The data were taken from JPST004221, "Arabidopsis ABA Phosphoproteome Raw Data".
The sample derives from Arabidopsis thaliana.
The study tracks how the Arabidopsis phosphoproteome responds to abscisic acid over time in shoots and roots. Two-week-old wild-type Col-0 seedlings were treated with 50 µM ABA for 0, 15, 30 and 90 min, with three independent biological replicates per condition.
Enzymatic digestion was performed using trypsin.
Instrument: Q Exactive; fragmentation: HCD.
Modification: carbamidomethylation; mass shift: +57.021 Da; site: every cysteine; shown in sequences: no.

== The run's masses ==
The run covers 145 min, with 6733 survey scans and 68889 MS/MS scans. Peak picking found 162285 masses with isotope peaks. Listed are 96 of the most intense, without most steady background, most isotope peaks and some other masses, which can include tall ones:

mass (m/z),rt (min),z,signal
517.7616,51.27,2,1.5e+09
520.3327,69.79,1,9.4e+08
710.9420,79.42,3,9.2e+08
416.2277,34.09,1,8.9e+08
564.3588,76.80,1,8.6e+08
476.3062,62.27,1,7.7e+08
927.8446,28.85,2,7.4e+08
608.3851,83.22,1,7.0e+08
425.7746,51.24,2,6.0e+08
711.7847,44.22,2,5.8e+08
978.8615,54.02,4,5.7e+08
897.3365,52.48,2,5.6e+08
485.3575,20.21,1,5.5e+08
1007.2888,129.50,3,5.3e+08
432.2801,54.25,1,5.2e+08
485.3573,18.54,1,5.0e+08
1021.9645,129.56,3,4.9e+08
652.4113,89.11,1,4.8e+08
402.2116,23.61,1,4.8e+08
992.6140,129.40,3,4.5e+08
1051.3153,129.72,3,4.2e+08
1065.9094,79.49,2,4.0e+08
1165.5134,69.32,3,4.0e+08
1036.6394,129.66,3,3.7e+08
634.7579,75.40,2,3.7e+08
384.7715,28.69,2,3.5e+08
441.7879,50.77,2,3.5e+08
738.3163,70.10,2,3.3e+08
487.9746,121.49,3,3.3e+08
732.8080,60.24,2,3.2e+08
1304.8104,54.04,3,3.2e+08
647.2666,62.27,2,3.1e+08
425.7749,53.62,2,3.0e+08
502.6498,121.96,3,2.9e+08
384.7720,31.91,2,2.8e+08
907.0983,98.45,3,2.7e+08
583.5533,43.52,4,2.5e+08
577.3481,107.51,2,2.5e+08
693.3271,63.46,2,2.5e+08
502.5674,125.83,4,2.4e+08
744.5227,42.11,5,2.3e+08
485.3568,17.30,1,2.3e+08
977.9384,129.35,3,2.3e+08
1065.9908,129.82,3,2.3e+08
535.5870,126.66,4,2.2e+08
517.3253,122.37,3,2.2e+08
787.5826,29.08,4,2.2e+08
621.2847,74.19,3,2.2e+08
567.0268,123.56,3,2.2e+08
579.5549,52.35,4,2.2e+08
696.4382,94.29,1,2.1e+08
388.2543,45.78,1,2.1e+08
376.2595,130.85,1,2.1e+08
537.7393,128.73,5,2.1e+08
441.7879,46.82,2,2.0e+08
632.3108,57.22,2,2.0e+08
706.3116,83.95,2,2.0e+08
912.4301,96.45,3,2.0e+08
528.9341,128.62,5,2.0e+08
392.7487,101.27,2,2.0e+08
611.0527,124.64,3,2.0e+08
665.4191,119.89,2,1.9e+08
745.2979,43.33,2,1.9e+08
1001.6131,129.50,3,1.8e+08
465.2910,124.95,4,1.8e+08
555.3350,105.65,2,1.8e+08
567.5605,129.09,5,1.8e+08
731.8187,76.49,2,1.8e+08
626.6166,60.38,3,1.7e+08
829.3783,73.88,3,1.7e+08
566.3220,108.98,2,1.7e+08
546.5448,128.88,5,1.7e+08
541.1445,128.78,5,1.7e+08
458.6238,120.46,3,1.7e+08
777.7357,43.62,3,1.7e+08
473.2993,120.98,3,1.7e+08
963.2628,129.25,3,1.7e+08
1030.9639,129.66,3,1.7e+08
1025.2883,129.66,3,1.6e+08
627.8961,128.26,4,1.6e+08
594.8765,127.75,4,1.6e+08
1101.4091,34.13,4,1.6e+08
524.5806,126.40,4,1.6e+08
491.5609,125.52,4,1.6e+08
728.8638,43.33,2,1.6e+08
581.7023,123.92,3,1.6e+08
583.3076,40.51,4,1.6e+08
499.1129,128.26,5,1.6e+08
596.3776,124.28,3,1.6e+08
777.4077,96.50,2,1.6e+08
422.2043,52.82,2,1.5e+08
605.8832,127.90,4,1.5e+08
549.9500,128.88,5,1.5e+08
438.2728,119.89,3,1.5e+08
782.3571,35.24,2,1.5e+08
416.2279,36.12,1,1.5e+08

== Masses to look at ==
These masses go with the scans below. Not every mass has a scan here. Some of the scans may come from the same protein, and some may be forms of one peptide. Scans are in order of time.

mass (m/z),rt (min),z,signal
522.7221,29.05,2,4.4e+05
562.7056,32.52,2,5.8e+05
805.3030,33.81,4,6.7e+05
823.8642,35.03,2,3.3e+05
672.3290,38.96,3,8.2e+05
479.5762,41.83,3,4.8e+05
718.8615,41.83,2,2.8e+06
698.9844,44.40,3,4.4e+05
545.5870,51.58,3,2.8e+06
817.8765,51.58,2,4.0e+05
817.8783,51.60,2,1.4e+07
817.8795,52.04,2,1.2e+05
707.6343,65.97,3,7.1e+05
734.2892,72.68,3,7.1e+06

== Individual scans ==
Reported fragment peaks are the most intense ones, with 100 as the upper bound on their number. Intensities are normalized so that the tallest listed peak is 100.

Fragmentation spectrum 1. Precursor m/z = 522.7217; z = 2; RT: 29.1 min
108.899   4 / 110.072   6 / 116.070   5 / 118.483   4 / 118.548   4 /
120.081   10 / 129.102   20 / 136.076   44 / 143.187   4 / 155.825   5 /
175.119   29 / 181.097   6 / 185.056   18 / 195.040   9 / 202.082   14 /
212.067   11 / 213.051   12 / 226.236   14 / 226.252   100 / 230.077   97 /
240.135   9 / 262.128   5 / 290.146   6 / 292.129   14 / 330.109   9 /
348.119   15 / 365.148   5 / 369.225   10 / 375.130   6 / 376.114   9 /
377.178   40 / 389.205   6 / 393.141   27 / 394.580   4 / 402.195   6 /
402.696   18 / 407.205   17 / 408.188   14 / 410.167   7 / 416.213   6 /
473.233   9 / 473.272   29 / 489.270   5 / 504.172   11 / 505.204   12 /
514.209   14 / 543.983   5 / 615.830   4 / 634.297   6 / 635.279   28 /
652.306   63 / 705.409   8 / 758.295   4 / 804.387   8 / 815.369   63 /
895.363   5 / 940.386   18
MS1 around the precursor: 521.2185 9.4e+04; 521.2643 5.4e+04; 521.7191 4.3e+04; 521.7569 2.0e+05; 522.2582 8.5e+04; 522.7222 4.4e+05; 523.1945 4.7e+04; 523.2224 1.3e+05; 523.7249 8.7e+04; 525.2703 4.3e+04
Best match: DNYQFSDR
Match probability: 0.99
From: Uncharacterized protein (AN1_LOCUS1855, A0A654EBN1)
Ions assigned:
- imm. F, 120.081
- imm. Y, 136.076
- y1, 175.119
- a2, 202.082
- b2-H2O, 212.067
- b2-NH3, 213.051
- b2, 230.077
- y2, 290.146
- internal YQ, 292.129
- a3, 365.148
- b3-H2O, 375.130
- b3-NH3, 376.114
- y3, 377.178
- b3, 393.141
- y6++, 408.188
- b4-NH3, 504.172
- parent-NH3++, 514.209
- y5-H2O, 634.297
- y5-NH3, 635.279
- y5, 652.306
- y6, 815.369

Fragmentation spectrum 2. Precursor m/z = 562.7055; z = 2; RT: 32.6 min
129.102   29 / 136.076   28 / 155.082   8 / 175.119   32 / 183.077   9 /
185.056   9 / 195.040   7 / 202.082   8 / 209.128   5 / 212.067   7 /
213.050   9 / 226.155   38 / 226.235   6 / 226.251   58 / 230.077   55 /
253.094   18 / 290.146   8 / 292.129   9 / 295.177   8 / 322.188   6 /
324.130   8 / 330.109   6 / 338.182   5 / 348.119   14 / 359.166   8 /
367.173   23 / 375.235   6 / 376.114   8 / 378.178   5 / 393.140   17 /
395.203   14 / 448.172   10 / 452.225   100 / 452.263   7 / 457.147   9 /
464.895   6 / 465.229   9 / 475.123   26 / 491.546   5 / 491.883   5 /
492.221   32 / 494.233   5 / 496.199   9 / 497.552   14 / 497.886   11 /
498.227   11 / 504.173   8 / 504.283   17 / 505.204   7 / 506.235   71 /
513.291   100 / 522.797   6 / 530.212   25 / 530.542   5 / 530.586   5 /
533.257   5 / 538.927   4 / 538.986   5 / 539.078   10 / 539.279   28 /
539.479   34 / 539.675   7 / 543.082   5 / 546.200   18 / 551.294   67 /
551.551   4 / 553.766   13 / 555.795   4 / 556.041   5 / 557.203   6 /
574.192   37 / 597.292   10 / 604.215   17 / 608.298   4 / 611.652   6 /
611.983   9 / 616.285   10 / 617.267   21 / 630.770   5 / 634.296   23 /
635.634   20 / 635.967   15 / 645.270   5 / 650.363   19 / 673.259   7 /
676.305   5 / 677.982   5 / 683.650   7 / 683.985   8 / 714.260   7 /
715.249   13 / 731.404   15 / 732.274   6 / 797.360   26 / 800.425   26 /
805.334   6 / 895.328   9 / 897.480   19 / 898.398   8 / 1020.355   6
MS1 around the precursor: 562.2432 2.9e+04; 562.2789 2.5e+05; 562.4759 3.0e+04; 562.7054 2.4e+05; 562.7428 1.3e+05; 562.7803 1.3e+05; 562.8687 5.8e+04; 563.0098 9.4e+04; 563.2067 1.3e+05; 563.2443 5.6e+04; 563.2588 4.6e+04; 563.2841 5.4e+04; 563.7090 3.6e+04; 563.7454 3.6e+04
Against scan 1, the neutral mass is about 79.97 Da heavier. The peaks in common include scan 1's b2, b3, y1 and y2. Moved by the same mass, divided by the ion's charge: scan 1's y3 to 457.147, y5 to 732.274, y6 to 895.328, y6++ to 448.172.
Best match: DNYQFS(+79.97)DR
Match probability: 0.99
From: Uncharacterized protein (AN1_LOCUS1855, A0A654EBN1)
Ions assigned:
- imm. Y, 136.076
- y1, 175.119
- a2, 202.082
- b2-H2O, 212.067
- b2-NH3, 213.050
- b2, 230.077
- y2, 290.146
- y3-H3PO4, 359.166
- b3-NH3, 376.114
- b3, 393.140
- y6++, 448.172
- y3, 457.147
- b4-NH3, 504.173
- y4-H3PO4, 506.235
- y4, 604.215
- y5-H3PO4, 634.296
- y5-H2O, 714.260
- y5-NH3, 715.249
- y5, 732.274
- y6-H3PO4, 797.360
- y6, 895.328

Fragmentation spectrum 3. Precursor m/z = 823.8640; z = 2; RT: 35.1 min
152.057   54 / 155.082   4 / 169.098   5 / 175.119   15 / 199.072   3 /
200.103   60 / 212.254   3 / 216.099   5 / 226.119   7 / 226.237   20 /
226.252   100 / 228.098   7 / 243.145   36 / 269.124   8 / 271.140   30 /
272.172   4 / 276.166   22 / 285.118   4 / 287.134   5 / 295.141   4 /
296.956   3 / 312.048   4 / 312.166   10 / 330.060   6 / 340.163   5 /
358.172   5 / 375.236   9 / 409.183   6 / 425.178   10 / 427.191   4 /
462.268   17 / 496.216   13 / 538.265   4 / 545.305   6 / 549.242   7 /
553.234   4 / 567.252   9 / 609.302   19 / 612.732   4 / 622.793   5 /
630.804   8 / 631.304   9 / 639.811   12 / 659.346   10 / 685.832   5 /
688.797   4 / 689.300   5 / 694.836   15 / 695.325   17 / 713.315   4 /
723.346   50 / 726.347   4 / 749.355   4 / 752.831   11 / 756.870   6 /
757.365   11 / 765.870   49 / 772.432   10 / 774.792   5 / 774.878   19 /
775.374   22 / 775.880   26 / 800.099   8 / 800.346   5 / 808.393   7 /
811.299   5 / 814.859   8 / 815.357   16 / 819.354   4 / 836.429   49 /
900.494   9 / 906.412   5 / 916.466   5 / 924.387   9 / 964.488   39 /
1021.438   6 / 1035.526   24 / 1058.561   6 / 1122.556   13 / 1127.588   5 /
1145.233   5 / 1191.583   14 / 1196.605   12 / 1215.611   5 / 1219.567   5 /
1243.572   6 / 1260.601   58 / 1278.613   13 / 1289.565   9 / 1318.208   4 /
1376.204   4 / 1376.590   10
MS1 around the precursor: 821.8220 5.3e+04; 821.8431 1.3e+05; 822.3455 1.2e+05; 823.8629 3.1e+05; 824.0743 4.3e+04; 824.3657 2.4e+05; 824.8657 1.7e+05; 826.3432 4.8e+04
Best match: AAGASS(+79.97)SAQLNM(+15.99)SVTR
Match probability: 0.99
From: Uncharacterized protein (AN1_LOCUS1855, A0A654EBN1)
Ions assigned:
- y1, 175.119
- b3, 200.103
- internal GAS, 216.099
- a4, 243.145
- internal SAQ-H2O, 269.124
- b4, 271.140
- y2, 276.166
- internal SAQ, 287.134
- b5-H2O, 340.163
- b5, 358.172
- y3, 375.236
- b6-H3PO4, 427.191
- y4, 462.268
- y5-CH4SO, 545.305
- y5, 609.302
- y12-H3PO4++, 639.811
- y6-CH4SO, 659.346
- y12++, 688.797
- y12++ isotope, 689.300
- b9-H3PO4, 713.315
- y6, 723.346
- y14++, 752.831
- y7-CH4SO, 772.432
- parent-H3PO4++, 774.878
- parent-H3PO4++ isotope, 775.374
- parent-H3PO4++ 2nd isotope, 775.880
- b9, 811.299
- parent-H2O++, 814.859
- parent-NH3++, 815.357
- y7, 836.429
- y8-CH4SO, 900.494
- b10, 924.387
- y8, 964.488
- y9, 1035.526
- y10-CH4SO, 1058.561
- y10, 1122.556
- y11-H3PO4, 1191.583
- y12-H3PO4, 1278.613
- y11, 1289.565
- y12, 1376.590

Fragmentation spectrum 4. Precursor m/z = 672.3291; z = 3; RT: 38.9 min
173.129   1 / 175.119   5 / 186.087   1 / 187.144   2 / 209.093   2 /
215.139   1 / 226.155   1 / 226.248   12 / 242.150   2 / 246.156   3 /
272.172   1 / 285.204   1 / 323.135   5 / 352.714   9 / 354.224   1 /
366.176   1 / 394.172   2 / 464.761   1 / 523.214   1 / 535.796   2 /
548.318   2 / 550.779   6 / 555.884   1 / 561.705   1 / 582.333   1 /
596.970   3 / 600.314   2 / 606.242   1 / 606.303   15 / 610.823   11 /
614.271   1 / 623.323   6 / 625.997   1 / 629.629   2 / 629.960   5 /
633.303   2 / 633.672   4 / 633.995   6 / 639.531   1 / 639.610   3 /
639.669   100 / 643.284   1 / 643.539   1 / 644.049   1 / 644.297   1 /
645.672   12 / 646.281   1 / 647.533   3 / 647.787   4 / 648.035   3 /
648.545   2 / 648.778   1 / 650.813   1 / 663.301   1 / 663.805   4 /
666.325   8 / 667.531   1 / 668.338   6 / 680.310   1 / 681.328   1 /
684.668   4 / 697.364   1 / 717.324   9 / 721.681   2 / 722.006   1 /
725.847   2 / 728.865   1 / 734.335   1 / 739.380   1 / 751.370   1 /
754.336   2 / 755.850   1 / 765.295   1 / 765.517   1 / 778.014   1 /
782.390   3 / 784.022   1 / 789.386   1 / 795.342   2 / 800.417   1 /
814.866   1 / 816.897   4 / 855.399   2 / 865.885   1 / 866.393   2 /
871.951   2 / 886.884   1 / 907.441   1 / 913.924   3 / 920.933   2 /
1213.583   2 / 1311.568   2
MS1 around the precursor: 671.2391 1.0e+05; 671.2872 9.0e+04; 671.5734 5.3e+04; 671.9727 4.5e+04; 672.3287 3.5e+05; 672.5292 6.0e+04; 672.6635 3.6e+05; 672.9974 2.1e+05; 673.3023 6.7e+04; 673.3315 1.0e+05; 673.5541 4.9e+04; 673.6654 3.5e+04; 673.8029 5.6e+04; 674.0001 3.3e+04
Best match: KRS(+79.97)LDDGGSTVDRPYLR
Match probability: 0.99
From: Uncharacterized protein (AN1_LOCUS1855, A0A654EBN1)
Ions assigned:
- y1, 175.119
- b2, 285.204
- y5++, 352.714
- b3-H3PO4, 354.224
- y4, 548.318
- b5-H3PO4, 582.333
- y11++, 610.823
- y16+++, 629.629
- parent-H3PO4+++, 639.669
- parent-H2O+++, 666.325
- y12++, 668.338
- b5, 680.310
- b6-H3PO4, 697.364
- y13-NH3++, 717.324
- y13++, 725.847
- b13++, 734.335
- y14++, 782.390
- b6, 795.342
- y15-H3PO4++, 816.897
- b15-H2O++, 855.399
- y15++, 865.885
- y15++ isotope, 866.393
- b16-H3PO4++, 871.951
- b16++, 920.933
- b12-H3PO4, 1213.583
- b12, 1311.568

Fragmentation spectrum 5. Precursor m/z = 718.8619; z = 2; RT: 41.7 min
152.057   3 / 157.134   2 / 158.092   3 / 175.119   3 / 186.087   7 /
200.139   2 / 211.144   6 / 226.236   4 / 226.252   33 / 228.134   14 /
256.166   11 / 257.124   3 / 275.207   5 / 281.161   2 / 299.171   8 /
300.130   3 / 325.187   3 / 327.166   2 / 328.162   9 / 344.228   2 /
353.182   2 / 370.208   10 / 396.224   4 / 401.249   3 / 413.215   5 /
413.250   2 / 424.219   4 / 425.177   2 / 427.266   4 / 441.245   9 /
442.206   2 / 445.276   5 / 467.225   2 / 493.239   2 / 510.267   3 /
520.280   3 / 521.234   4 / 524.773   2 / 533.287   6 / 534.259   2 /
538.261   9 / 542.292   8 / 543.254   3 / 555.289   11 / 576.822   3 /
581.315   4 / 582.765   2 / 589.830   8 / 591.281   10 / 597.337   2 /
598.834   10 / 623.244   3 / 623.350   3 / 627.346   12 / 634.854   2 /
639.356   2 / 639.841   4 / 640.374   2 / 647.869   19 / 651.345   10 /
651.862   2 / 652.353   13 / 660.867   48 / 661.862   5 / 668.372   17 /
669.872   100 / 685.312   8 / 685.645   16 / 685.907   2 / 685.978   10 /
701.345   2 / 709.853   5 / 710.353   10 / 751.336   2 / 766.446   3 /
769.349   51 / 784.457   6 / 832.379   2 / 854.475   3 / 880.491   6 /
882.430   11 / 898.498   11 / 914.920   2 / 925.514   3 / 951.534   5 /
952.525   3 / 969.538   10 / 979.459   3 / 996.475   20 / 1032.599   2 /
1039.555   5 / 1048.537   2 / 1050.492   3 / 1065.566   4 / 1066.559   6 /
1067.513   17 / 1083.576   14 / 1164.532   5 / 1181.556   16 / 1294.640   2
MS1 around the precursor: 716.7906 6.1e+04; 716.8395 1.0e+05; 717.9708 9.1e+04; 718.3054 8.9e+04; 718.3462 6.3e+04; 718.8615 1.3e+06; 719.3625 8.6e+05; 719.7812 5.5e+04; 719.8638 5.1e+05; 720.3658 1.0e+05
Best match: AAINANLPETS(+79.97)KK
Match probability: 0.98
From: Uncharacterized protein (AN1_LOCUS1855, A0A654EBN1)
Ions assigned:
- internal NA-CO, 158.092
- internal NA, 186.087
- internal IN-CO, 200.139
- internal LP, 211.144
- internal IN, 228.134
- b3, 256.166
- y2, 275.207
- internal AIN, 299.171
- internal NAN, 300.130
- internal NLP, 325.187
- y3-H3PO4, 344.228
- b4-NH3, 353.182
- b4, 370.208
- internal ANLP, 396.224
- internal INAN, 413.215
- a5, 413.250
- b5-NH3, 424.219
- y3-NH3, 425.177
- b5, 441.245
- y3, 442.206
- y4-H3PO4, 445.276
- y9++, 534.259
- b6-NH3, 538.261
- y10-H3PO4++, 542.292
- y4, 543.254
- b6, 555.289
- y10-NH3++, 582.765
- y10++, 591.281
- y11-H3PO4++, 598.834
- internal PETS(+79.97)K, 623.244
- a7, 640.374
- b7-NH3, 651.345
- b7, 668.372
- parent-H3PO4++, 669.872
- parent-H2O++, 709.853
- parent-NH3++, 710.353
- y6-H2O, 751.336
- y6, 769.349
- y7-H3PO4, 784.457
- y7, 882.430
- y8-H3PO4, 898.498
- y9-H3PO4, 969.538
- y8, 996.475
- y9-NH3, 1050.492
- y9, 1067.513
- y10-H3PO4, 1083.576
- y10-NH3, 1164.532
- y10, 1181.556
- y11, 1294.640

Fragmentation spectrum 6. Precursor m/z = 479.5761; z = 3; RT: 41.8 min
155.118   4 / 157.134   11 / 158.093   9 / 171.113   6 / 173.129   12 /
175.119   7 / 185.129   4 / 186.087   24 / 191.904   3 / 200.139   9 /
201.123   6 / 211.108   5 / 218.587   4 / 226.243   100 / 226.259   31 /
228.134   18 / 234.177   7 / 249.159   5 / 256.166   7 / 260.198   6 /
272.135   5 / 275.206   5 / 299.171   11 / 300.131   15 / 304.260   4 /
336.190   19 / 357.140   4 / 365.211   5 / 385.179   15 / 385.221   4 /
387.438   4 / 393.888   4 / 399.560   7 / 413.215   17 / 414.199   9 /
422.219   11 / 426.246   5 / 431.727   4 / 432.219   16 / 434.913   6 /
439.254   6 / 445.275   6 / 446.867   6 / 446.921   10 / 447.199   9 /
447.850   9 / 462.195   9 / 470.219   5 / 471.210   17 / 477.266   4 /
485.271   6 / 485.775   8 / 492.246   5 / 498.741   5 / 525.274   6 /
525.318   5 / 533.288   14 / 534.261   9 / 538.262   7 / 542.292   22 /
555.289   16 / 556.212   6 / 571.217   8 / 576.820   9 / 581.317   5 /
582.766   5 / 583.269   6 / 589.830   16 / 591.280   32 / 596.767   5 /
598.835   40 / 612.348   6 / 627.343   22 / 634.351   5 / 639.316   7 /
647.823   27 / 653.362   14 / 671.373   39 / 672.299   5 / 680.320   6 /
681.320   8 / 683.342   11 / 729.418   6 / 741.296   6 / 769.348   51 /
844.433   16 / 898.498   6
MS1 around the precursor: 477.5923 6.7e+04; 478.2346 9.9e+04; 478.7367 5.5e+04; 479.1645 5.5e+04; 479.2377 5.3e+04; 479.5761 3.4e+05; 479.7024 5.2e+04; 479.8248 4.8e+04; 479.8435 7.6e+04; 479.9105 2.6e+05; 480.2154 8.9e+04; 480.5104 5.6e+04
Same neutral mass as scan 5, in a different charge state and at about the same time. Recurring here: scan 5's b3, b6, y2, y6, y9++ and y10++.
Best match: AAINANLPETS(+79.97)KK
Match probability: 0.80
Alternatives: AAINANLPET(+79.97)SKK, probability 0.20
These differ only in where the modification sits.
From: Uncharacterized protein (AN1_LOCUS1855, A0A654EBN1)
Ions assigned (best match):
- b3, 256.166
- y2, 275.206
- internal AIN, 299.171
- internal NAN, 300.131
- y6-H3PO4++, 336.190
- y6++, 385.179
- internal INAN, 413.215
- y11+++, 432.219
- y4-H3PO4, 445.275
- parent-H3PO4+++, 446.921
- y9-H3PO4++, 485.271
- y8++, 498.741
- y9++, 534.261
- b6-NH3, 538.262
- y10-H3PO4++, 542.292
- b6, 555.289
- y10-NH3++, 582.766
- y10-NH3++ isotope, 583.269
- y10++, 591.280
- y11-H3PO4++, 598.835
- y12-H3PO4++, 634.351
- y11-NH3++, 639.316
- y11++, 647.823
- y6-H3PO4, 671.373
- y5, 672.299
- y12++, 683.342
- y6, 769.348
- y8-H3PO4, 898.498

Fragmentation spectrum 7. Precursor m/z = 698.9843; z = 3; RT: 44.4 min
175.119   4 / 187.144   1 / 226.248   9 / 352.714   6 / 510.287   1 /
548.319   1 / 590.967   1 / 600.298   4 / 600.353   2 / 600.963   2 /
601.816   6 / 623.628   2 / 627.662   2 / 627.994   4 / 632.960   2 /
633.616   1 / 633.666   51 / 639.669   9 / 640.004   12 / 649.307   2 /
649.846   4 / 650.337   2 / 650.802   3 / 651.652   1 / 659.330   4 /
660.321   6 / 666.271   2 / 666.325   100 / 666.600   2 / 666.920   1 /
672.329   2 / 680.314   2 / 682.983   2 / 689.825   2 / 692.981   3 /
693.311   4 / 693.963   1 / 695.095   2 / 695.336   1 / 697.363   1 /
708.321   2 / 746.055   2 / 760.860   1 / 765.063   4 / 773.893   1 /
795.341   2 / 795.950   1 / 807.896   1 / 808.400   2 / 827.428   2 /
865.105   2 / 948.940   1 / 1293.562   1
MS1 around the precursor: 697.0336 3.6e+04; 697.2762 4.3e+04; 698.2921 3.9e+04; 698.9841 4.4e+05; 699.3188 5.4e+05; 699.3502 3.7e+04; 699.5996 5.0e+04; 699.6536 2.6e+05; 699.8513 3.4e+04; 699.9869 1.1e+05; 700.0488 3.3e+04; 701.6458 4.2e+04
Compared with scan 4, this peptide measures about 79.97 Da heavier. The peaks in common include that scan's b5, b6, y1, y4 and y5++. Moved by the same mass, divided by the ion's charge: that scan's y11++ to 650.802, y12++ to 708.321.
Best match: KRS(+79.97)LDDGGS(+79.97)TVDRPYLR
Match probability: 0.85
From: Uncharacterized protein (AN1_LOCUS1855, A0A654EBN1)
Ions assigned:
- y1, 175.119
- y5++, 352.714
- y8++, 510.287
- y4, 548.319
- y11-H3PO4++, 601.816
- y11++, 650.802
- y12-H3PO4++, 659.330
- parent-H3PO4+++, 666.325
- b5, 680.314
- parent-H2O+++, 692.981
- parent-NH3+++, 693.311
- b6-H3PO4, 697.363
- y12++, 708.321
- b6, 795.341

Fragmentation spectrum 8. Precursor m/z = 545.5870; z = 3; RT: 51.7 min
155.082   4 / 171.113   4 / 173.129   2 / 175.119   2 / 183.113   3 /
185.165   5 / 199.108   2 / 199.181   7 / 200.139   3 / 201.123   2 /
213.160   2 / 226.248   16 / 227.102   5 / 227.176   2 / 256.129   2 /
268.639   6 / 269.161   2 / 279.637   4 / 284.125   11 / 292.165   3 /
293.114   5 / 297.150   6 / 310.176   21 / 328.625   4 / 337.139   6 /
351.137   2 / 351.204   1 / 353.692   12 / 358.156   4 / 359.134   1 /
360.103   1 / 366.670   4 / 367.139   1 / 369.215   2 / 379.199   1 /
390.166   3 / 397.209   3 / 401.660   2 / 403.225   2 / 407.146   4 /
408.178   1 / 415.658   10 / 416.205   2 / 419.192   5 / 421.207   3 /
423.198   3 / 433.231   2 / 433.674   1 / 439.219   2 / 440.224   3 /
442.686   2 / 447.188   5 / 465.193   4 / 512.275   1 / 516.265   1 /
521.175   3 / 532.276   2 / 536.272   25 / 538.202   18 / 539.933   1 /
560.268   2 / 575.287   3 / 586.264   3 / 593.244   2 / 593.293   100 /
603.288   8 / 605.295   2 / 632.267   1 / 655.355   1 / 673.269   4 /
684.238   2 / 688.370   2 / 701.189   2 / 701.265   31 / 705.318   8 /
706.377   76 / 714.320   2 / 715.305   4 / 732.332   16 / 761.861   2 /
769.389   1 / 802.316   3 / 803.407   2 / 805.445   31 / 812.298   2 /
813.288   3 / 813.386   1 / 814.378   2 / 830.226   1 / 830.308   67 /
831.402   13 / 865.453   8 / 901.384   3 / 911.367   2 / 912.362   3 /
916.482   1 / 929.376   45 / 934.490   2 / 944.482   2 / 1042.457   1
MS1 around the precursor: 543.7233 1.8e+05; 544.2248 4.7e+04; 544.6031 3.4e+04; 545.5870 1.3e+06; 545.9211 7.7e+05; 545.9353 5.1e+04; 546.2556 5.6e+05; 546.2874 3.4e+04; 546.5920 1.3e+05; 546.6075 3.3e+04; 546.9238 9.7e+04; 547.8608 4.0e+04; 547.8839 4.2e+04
Best match: KAS(+79.97)GNYEVLGPEYK
Match probability: 0.99
From: Uncharacterized protein (AN1_LOCUS1855, A0A654EBN1)
Ions assigned:
- internal GP, 155.082
- internal LG, 171.113
- b2-NH3, 183.113
- internal VL-CO, 185.165
- internal PE-CO, 199.108
- b2, 200.139
- internal VL, 213.160
- internal PE, 227.102
- y4++, 268.639
- b3-H3PO4, 269.161
- internal GPE, 284.125
- y2-H2O, 292.165
- internal YE, 293.114
- y5++, 297.150
- y2, 310.176
- b6++, 351.137
- y6++, 353.692
- b7-H3PO4++, 366.670
- b3, 367.139
- internal PEY, 390.166
- internal LGPE, 397.209
- y7++, 403.225
- b7-NH3++, 407.146
- b7++, 415.658
- b8-H3PO4++, 416.205
- y3-H2O, 421.207
- y3, 439.219
- b5-H3PO4, 440.224
- internal GPEY, 447.188
- b8++, 465.193
- b5-NH3, 521.175
- y4, 536.272
- b5, 538.202
- y5-H2O, 575.287
- y5, 593.293
- b6-H3PO4, 603.288
- a6, 673.269
- b6-NH3, 684.238
- y6-H2O, 688.370
- b6, 701.265
- y6, 706.377
- b7-H3PO4, 732.332
- a7, 802.316
- y7, 805.445
- b7-H2O, 812.298
- b7-NH3, 813.288
- b7, 830.308
- b8-H3PO4, 831.402
- a8, 901.384
- b8-H2O, 911.367
- y8-H2O, 916.482
- b8, 929.376
- y8, 934.490
- b9-H3PO4, 944.482
- b9, 1042.457

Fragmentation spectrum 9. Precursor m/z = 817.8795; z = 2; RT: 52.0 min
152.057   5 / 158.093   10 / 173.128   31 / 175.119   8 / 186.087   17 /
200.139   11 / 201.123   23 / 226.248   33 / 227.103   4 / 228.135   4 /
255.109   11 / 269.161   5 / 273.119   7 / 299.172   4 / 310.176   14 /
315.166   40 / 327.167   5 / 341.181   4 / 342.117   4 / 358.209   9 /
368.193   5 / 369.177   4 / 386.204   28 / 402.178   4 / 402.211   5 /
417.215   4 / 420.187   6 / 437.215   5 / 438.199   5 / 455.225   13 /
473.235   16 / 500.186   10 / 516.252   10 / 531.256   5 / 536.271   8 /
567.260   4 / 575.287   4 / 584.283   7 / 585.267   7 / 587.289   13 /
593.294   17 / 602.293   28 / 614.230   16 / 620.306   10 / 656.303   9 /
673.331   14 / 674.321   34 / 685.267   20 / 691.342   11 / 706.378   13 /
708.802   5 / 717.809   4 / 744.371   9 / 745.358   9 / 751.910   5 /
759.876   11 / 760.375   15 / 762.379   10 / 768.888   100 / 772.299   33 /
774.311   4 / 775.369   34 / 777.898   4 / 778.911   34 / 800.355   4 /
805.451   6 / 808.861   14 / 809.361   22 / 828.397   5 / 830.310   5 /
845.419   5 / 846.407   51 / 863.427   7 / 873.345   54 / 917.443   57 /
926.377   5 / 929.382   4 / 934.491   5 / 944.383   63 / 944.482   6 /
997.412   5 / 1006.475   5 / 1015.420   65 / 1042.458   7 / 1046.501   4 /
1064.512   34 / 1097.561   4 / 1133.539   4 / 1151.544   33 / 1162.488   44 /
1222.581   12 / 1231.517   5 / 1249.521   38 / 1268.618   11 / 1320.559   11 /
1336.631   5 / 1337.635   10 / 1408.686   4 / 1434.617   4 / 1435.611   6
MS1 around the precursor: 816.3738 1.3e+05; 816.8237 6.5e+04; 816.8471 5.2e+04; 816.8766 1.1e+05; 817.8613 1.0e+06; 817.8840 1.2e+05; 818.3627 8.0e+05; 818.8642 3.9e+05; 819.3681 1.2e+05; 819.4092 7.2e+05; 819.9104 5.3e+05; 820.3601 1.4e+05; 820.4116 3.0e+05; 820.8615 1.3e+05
The same neutral mass as scan 8, in a different charge state and at about the same time. The peaks in common include scan 8's b8, b9, y2, y4, y5, y6, y7 and y8.
Best match: KAS(+79.97)GNYEVLGPEYK
Match probability: 0.99
From: Uncharacterized protein (AN1_LOCUS1855, A0A654EBN1)
Ions assigned:
- b2, 200.139
- b3-H3PO4, 269.161
- y2, 310.176
- y4, 536.271
- y5-H2O, 575.287
- y5, 593.294
- y6, 706.378
- parent-H3PO4++, 768.888
- y7, 805.451
- parent-NH3++, 809.361
- b7, 830.310
- b8, 929.382
- y8, 934.491
- b9-H3PO4, 944.482
- b9, 1042.458
- y9, 1097.561
- y11, 1268.618
- y12-H3PO4, 1337.635
- y13-H3PO4, 1408.686
- y12, 1435.611

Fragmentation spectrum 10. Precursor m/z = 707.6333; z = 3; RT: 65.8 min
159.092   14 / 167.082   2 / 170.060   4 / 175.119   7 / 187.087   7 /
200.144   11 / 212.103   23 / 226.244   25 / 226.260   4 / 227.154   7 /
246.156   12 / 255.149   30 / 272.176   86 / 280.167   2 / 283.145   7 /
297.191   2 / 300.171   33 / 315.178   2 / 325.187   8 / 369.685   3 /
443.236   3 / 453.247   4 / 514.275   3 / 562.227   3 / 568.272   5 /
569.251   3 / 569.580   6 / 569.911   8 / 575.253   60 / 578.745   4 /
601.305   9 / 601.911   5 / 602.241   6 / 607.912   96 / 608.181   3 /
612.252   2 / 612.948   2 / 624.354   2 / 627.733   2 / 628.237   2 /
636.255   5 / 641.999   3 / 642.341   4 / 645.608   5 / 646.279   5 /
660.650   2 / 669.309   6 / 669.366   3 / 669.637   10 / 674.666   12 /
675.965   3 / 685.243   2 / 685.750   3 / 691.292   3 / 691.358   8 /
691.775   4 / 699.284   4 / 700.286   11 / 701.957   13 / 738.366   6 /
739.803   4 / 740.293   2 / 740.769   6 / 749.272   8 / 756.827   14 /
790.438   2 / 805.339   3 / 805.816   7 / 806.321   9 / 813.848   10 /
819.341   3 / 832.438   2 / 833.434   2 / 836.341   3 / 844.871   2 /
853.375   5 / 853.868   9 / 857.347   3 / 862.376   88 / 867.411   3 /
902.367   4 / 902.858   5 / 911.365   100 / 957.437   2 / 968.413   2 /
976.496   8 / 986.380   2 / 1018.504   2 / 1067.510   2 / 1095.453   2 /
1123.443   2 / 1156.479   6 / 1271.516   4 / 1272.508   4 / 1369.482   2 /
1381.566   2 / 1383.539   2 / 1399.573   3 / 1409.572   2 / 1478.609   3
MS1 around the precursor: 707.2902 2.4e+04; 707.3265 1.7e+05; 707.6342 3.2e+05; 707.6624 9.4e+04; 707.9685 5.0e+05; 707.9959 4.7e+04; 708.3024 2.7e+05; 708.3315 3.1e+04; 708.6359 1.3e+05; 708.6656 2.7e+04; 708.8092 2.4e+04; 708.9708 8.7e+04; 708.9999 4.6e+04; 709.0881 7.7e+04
Best match: WLPNIQDCEEHSAQS(+79.97)AR
Match probability: 0.99
From: Uncharacterized protein (AN1_LOCUS1855, A0A654EBN1)
Ions assigned:
- imm. W, 159.092
- y1, 175.119
- internal PN, 212.103
- y2, 246.156
- a2, 272.176
- b2, 300.171
- y3-H3PO4, 315.178
- internal LPN, 325.187
- y7-H3PO4++, 369.685
- y4-H3PO4, 443.236
- internal PNIQ, 453.247
- y5-H3PO4, 514.275
- internal PNIQD, 568.272
- y10-H3PO4++, 578.745
- y6-H3PO4, 601.305
- y15+++, 607.912
- y5, 612.252
- b5, 624.354
- y10++, 627.733
- y10++ isotope, 628.237
- y11-H3PO4++, 636.255
- y16+++, 645.608
- y11++, 685.243
- y11++ isotope, 685.750
- y6, 699.284
- y12-H3PO4++, 700.286
- parent-NH3+++, 701.957
- y7-H3PO4, 738.366
- y12-NH3++, 740.769
- y12++, 749.272
- y13-H3PO4++, 756.827
- y13++, 805.816
- y13++ isotope, 806.321
- y14-H3PO4++, 813.848
- y7, 836.341
- y15-H3PO4++, 862.376
- y8-H3PO4, 867.411
- y15-H2O++, 902.367
- y15-NH3++, 902.858
- y15++, 911.365
- y10-H3PO4, 1156.479
- y11-H3PO4, 1271.516
- y11, 1369.482
- y12-H3PO4, 1399.573

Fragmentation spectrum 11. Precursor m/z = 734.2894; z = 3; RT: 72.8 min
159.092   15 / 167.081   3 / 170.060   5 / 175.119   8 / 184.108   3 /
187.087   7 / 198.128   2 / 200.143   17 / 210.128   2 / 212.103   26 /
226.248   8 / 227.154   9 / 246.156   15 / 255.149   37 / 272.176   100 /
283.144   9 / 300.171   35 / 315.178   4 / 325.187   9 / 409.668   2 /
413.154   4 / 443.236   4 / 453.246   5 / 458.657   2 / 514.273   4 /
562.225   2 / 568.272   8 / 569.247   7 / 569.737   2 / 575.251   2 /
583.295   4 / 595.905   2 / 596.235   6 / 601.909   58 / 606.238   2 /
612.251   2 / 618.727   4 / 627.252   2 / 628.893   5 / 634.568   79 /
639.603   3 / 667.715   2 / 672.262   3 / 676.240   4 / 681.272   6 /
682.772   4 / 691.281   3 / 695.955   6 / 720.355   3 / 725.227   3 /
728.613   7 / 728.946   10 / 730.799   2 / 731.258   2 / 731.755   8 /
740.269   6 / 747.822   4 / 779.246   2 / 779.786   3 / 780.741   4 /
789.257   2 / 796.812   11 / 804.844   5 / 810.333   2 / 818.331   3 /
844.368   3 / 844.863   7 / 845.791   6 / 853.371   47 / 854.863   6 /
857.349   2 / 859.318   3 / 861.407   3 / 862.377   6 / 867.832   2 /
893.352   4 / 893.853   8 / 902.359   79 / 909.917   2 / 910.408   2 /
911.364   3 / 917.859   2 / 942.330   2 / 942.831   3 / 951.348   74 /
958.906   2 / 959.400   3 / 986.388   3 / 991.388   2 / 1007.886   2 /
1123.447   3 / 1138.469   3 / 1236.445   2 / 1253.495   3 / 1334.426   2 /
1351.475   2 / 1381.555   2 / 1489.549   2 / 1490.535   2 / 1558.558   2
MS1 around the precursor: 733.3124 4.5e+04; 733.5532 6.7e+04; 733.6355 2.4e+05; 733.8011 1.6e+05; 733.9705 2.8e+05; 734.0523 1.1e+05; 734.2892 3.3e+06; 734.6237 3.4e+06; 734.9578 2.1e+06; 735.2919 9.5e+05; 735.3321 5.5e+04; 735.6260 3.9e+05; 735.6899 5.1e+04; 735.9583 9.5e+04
Against scan 10, this peptide measures about 79.97 Da heavier. Shared peaks include that scan's b2, y1, y2 and y5. Shifted by that mass, divided by the ion's charge: scan 10's y6 to 779.246, y10++ to 667.715, y11++ to 725.227, y12++ to 789.257, y15++ to 951.348.
Best match: WLPNIQDCEEHS(+79.97)AQS(+79.97)AR
Match probability: 0.99
From: Uncharacterized protein (AN1_LOCUS1855, A0A654EBN1)
Ions assigned:
- imm. W, 159.092
- y1, 175.119
- internal PN-CO, 184.108
- internal PN, 212.103
- y2, 246.156
- a2, 272.176
- b2, 300.171
- y3-H3PO4, 315.178
- internal LPN, 325.187
- y7-H3PO4++, 409.668
- y3, 413.154
- y4-H3PO4, 443.236
- internal PNIQ, 453.246
- y7++, 458.657
- y5-H3PO4, 514.273
- internal PNIQD, 568.272
- y5, 612.251
- y10-H3PO4++, 618.727
- y15+++, 634.568
- y10++, 667.715
- y16+++, 672.262
- y11-H3PO4++, 676.240
- y6-H3PO4, 681.272
- y11++, 725.227
- parent-NH3+++, 728.613
- parent-NH3+++ isotope, 728.946
- y12-H3PO4++, 740.269
- y6, 779.246
- y12-NH3++, 780.741
- y12++, 789.257
- y13-H3PO4++, 796.812
- y7-H3PO4, 818.331
- y15-H3PO4++, 902.359
- y15-NH3++, 942.831
- y15++, 951.348
- y16-H3PO4++, 958.906
- y16-H3PO4++ isotope, 959.400
- y16++, 1007.886
- y10-H3PO4, 1236.445
- y10, 1334.426
- y11-H3PO4, 1351.475

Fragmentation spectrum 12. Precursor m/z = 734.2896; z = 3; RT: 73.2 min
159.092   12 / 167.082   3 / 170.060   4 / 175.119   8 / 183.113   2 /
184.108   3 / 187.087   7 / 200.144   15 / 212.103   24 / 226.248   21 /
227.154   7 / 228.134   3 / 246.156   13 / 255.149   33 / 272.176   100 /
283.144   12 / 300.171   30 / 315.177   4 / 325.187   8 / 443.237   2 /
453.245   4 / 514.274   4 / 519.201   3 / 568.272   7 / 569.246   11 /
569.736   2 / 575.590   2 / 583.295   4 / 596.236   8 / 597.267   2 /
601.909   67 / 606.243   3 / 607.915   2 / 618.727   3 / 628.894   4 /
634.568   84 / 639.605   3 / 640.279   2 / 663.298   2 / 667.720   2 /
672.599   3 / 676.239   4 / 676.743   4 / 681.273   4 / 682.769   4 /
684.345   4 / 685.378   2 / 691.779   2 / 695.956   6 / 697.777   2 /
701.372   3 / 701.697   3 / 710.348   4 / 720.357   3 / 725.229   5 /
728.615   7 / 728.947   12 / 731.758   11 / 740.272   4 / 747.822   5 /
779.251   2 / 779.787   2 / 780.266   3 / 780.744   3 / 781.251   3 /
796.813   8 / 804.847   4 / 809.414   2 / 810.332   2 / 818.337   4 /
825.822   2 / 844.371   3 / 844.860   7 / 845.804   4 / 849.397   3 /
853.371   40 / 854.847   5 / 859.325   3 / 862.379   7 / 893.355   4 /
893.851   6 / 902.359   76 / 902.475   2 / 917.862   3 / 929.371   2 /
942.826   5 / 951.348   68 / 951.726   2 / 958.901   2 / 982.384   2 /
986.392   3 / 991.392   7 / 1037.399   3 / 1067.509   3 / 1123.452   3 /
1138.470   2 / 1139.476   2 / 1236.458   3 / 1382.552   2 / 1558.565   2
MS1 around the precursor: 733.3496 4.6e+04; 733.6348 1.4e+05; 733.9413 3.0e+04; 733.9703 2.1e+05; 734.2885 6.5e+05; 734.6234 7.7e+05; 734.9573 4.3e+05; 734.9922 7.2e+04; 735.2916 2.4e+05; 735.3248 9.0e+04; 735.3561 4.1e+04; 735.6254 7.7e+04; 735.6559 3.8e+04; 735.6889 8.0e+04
The same precursor as scan 11 and at about the same time. The peaks in common include that scan's b2, y1, y2, y6, y10++, y11++, y15++ and y15+++.
Best match: WLPNIQDCEEHS(+79.97)AQS(+79.97)AR
Match probability: 0.99
From: Uncharacterized protein (AN1_LOCUS1855, A0A654EBN1)
Ions assigned:
- imm. W, 159.092
- y1, 175.119
- internal PN-CO, 184.108
- internal PN, 212.103
- internal NI, 228.134
- y2, 246.156
- a2, 272.176
- b2, 300.171
- y3-H3PO4, 315.177
- internal LPN, 325.187
- y4-H3PO4, 443.237
- internal PNIQ, 453.245
- y5-H3PO4, 514.274
- internal PNIQD, 568.272
- y10-H3PO4++, 618.727
- y15+++, 634.568
- y10++, 667.720
- y11-H3PO4++, 676.239
- y11-H3PO4++ isotope, 676.743
- y6-H3PO4, 681.273
- y11++, 725.229
- parent-NH3+++, 728.615
- parent-NH3+++ isotope, 728.947
- y12-H3PO4++, 740.272
- y6, 779.251
- y12-NH3++, 780.744
- y12-NH3++ isotope, 781.251
- y13-H3PO4++, 796.813
- y7-H3PO4, 818.337
- y13++, 845.804
- y15-H3PO4++, 902.359
- b15-H3PO4++, 929.371
- y15++, 951.348
- y16-H3PO4++, 958.901
- b9-NH3, 1139.476
- y10-H3PO4, 1236.458

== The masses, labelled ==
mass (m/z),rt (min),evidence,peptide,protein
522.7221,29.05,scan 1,DNYQFSDR,Uncharacterized protein (A0A654EBN1)
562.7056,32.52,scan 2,DNYQFS(+79.97)DR,Uncharacterized protein (A0A654EBN1)
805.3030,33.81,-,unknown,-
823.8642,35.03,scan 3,AAGASS(+79.97)SAQLNM(+15.99)SVTR,Uncharacterized protein (A0A654EBN1)
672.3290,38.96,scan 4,KRS(+79.97)LDDGGSTVDRPYLR,Uncharacterized protein (A0A654EBN1)
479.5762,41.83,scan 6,AAINANLPETS(+79.97)KK (site uncertain),Uncharacterized protein (A0A654EBN1)
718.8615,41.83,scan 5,AAINANLPETS(+79.97)KK,Uncharacterized protein (A0A654EBN1)
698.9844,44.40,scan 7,KRS(+79.97)LDDGGS(+79.97)TVDRPYLR,Uncharacterized protein (A0A654EBN1)
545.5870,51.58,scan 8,KAS(+79.97)GNYEVLGPEYK,Uncharacterized protein (A0A654EBN1)
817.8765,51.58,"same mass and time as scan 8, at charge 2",KAS(+79.97)GNYEVLGPEYK,Uncharacterized protein (A0A654EBN1)
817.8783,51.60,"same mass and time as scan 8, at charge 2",KAS(+79.97)GNYEVLGPEYK,Uncharacterized protein (A0A654EBN1)
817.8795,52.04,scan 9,KAS(+79.97)GNYEVLGPEYK,Uncharacterized protein (A0A654EBN1)
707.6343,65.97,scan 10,WLPNIQDCEEHSAQS(+79.97)AR,Uncharacterized protein (A0A654EBN1)
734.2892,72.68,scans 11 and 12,WLPNIQDCEEHS(+79.97)AQS(+79.97)AR,Uncharacterized protein (A0A654EBN1)

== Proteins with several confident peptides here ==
- Scans 1, 2, 3, 4, 5, 6, 7, 8, 9, 10, 11 and 12: 6 peptides of Uncharacterized protein (AN1_LOCUS1855, A0A654EBN1). These scans cover residues 274-290, 320-333, 365-377, 430-453 and 483-499 of its 958 residues.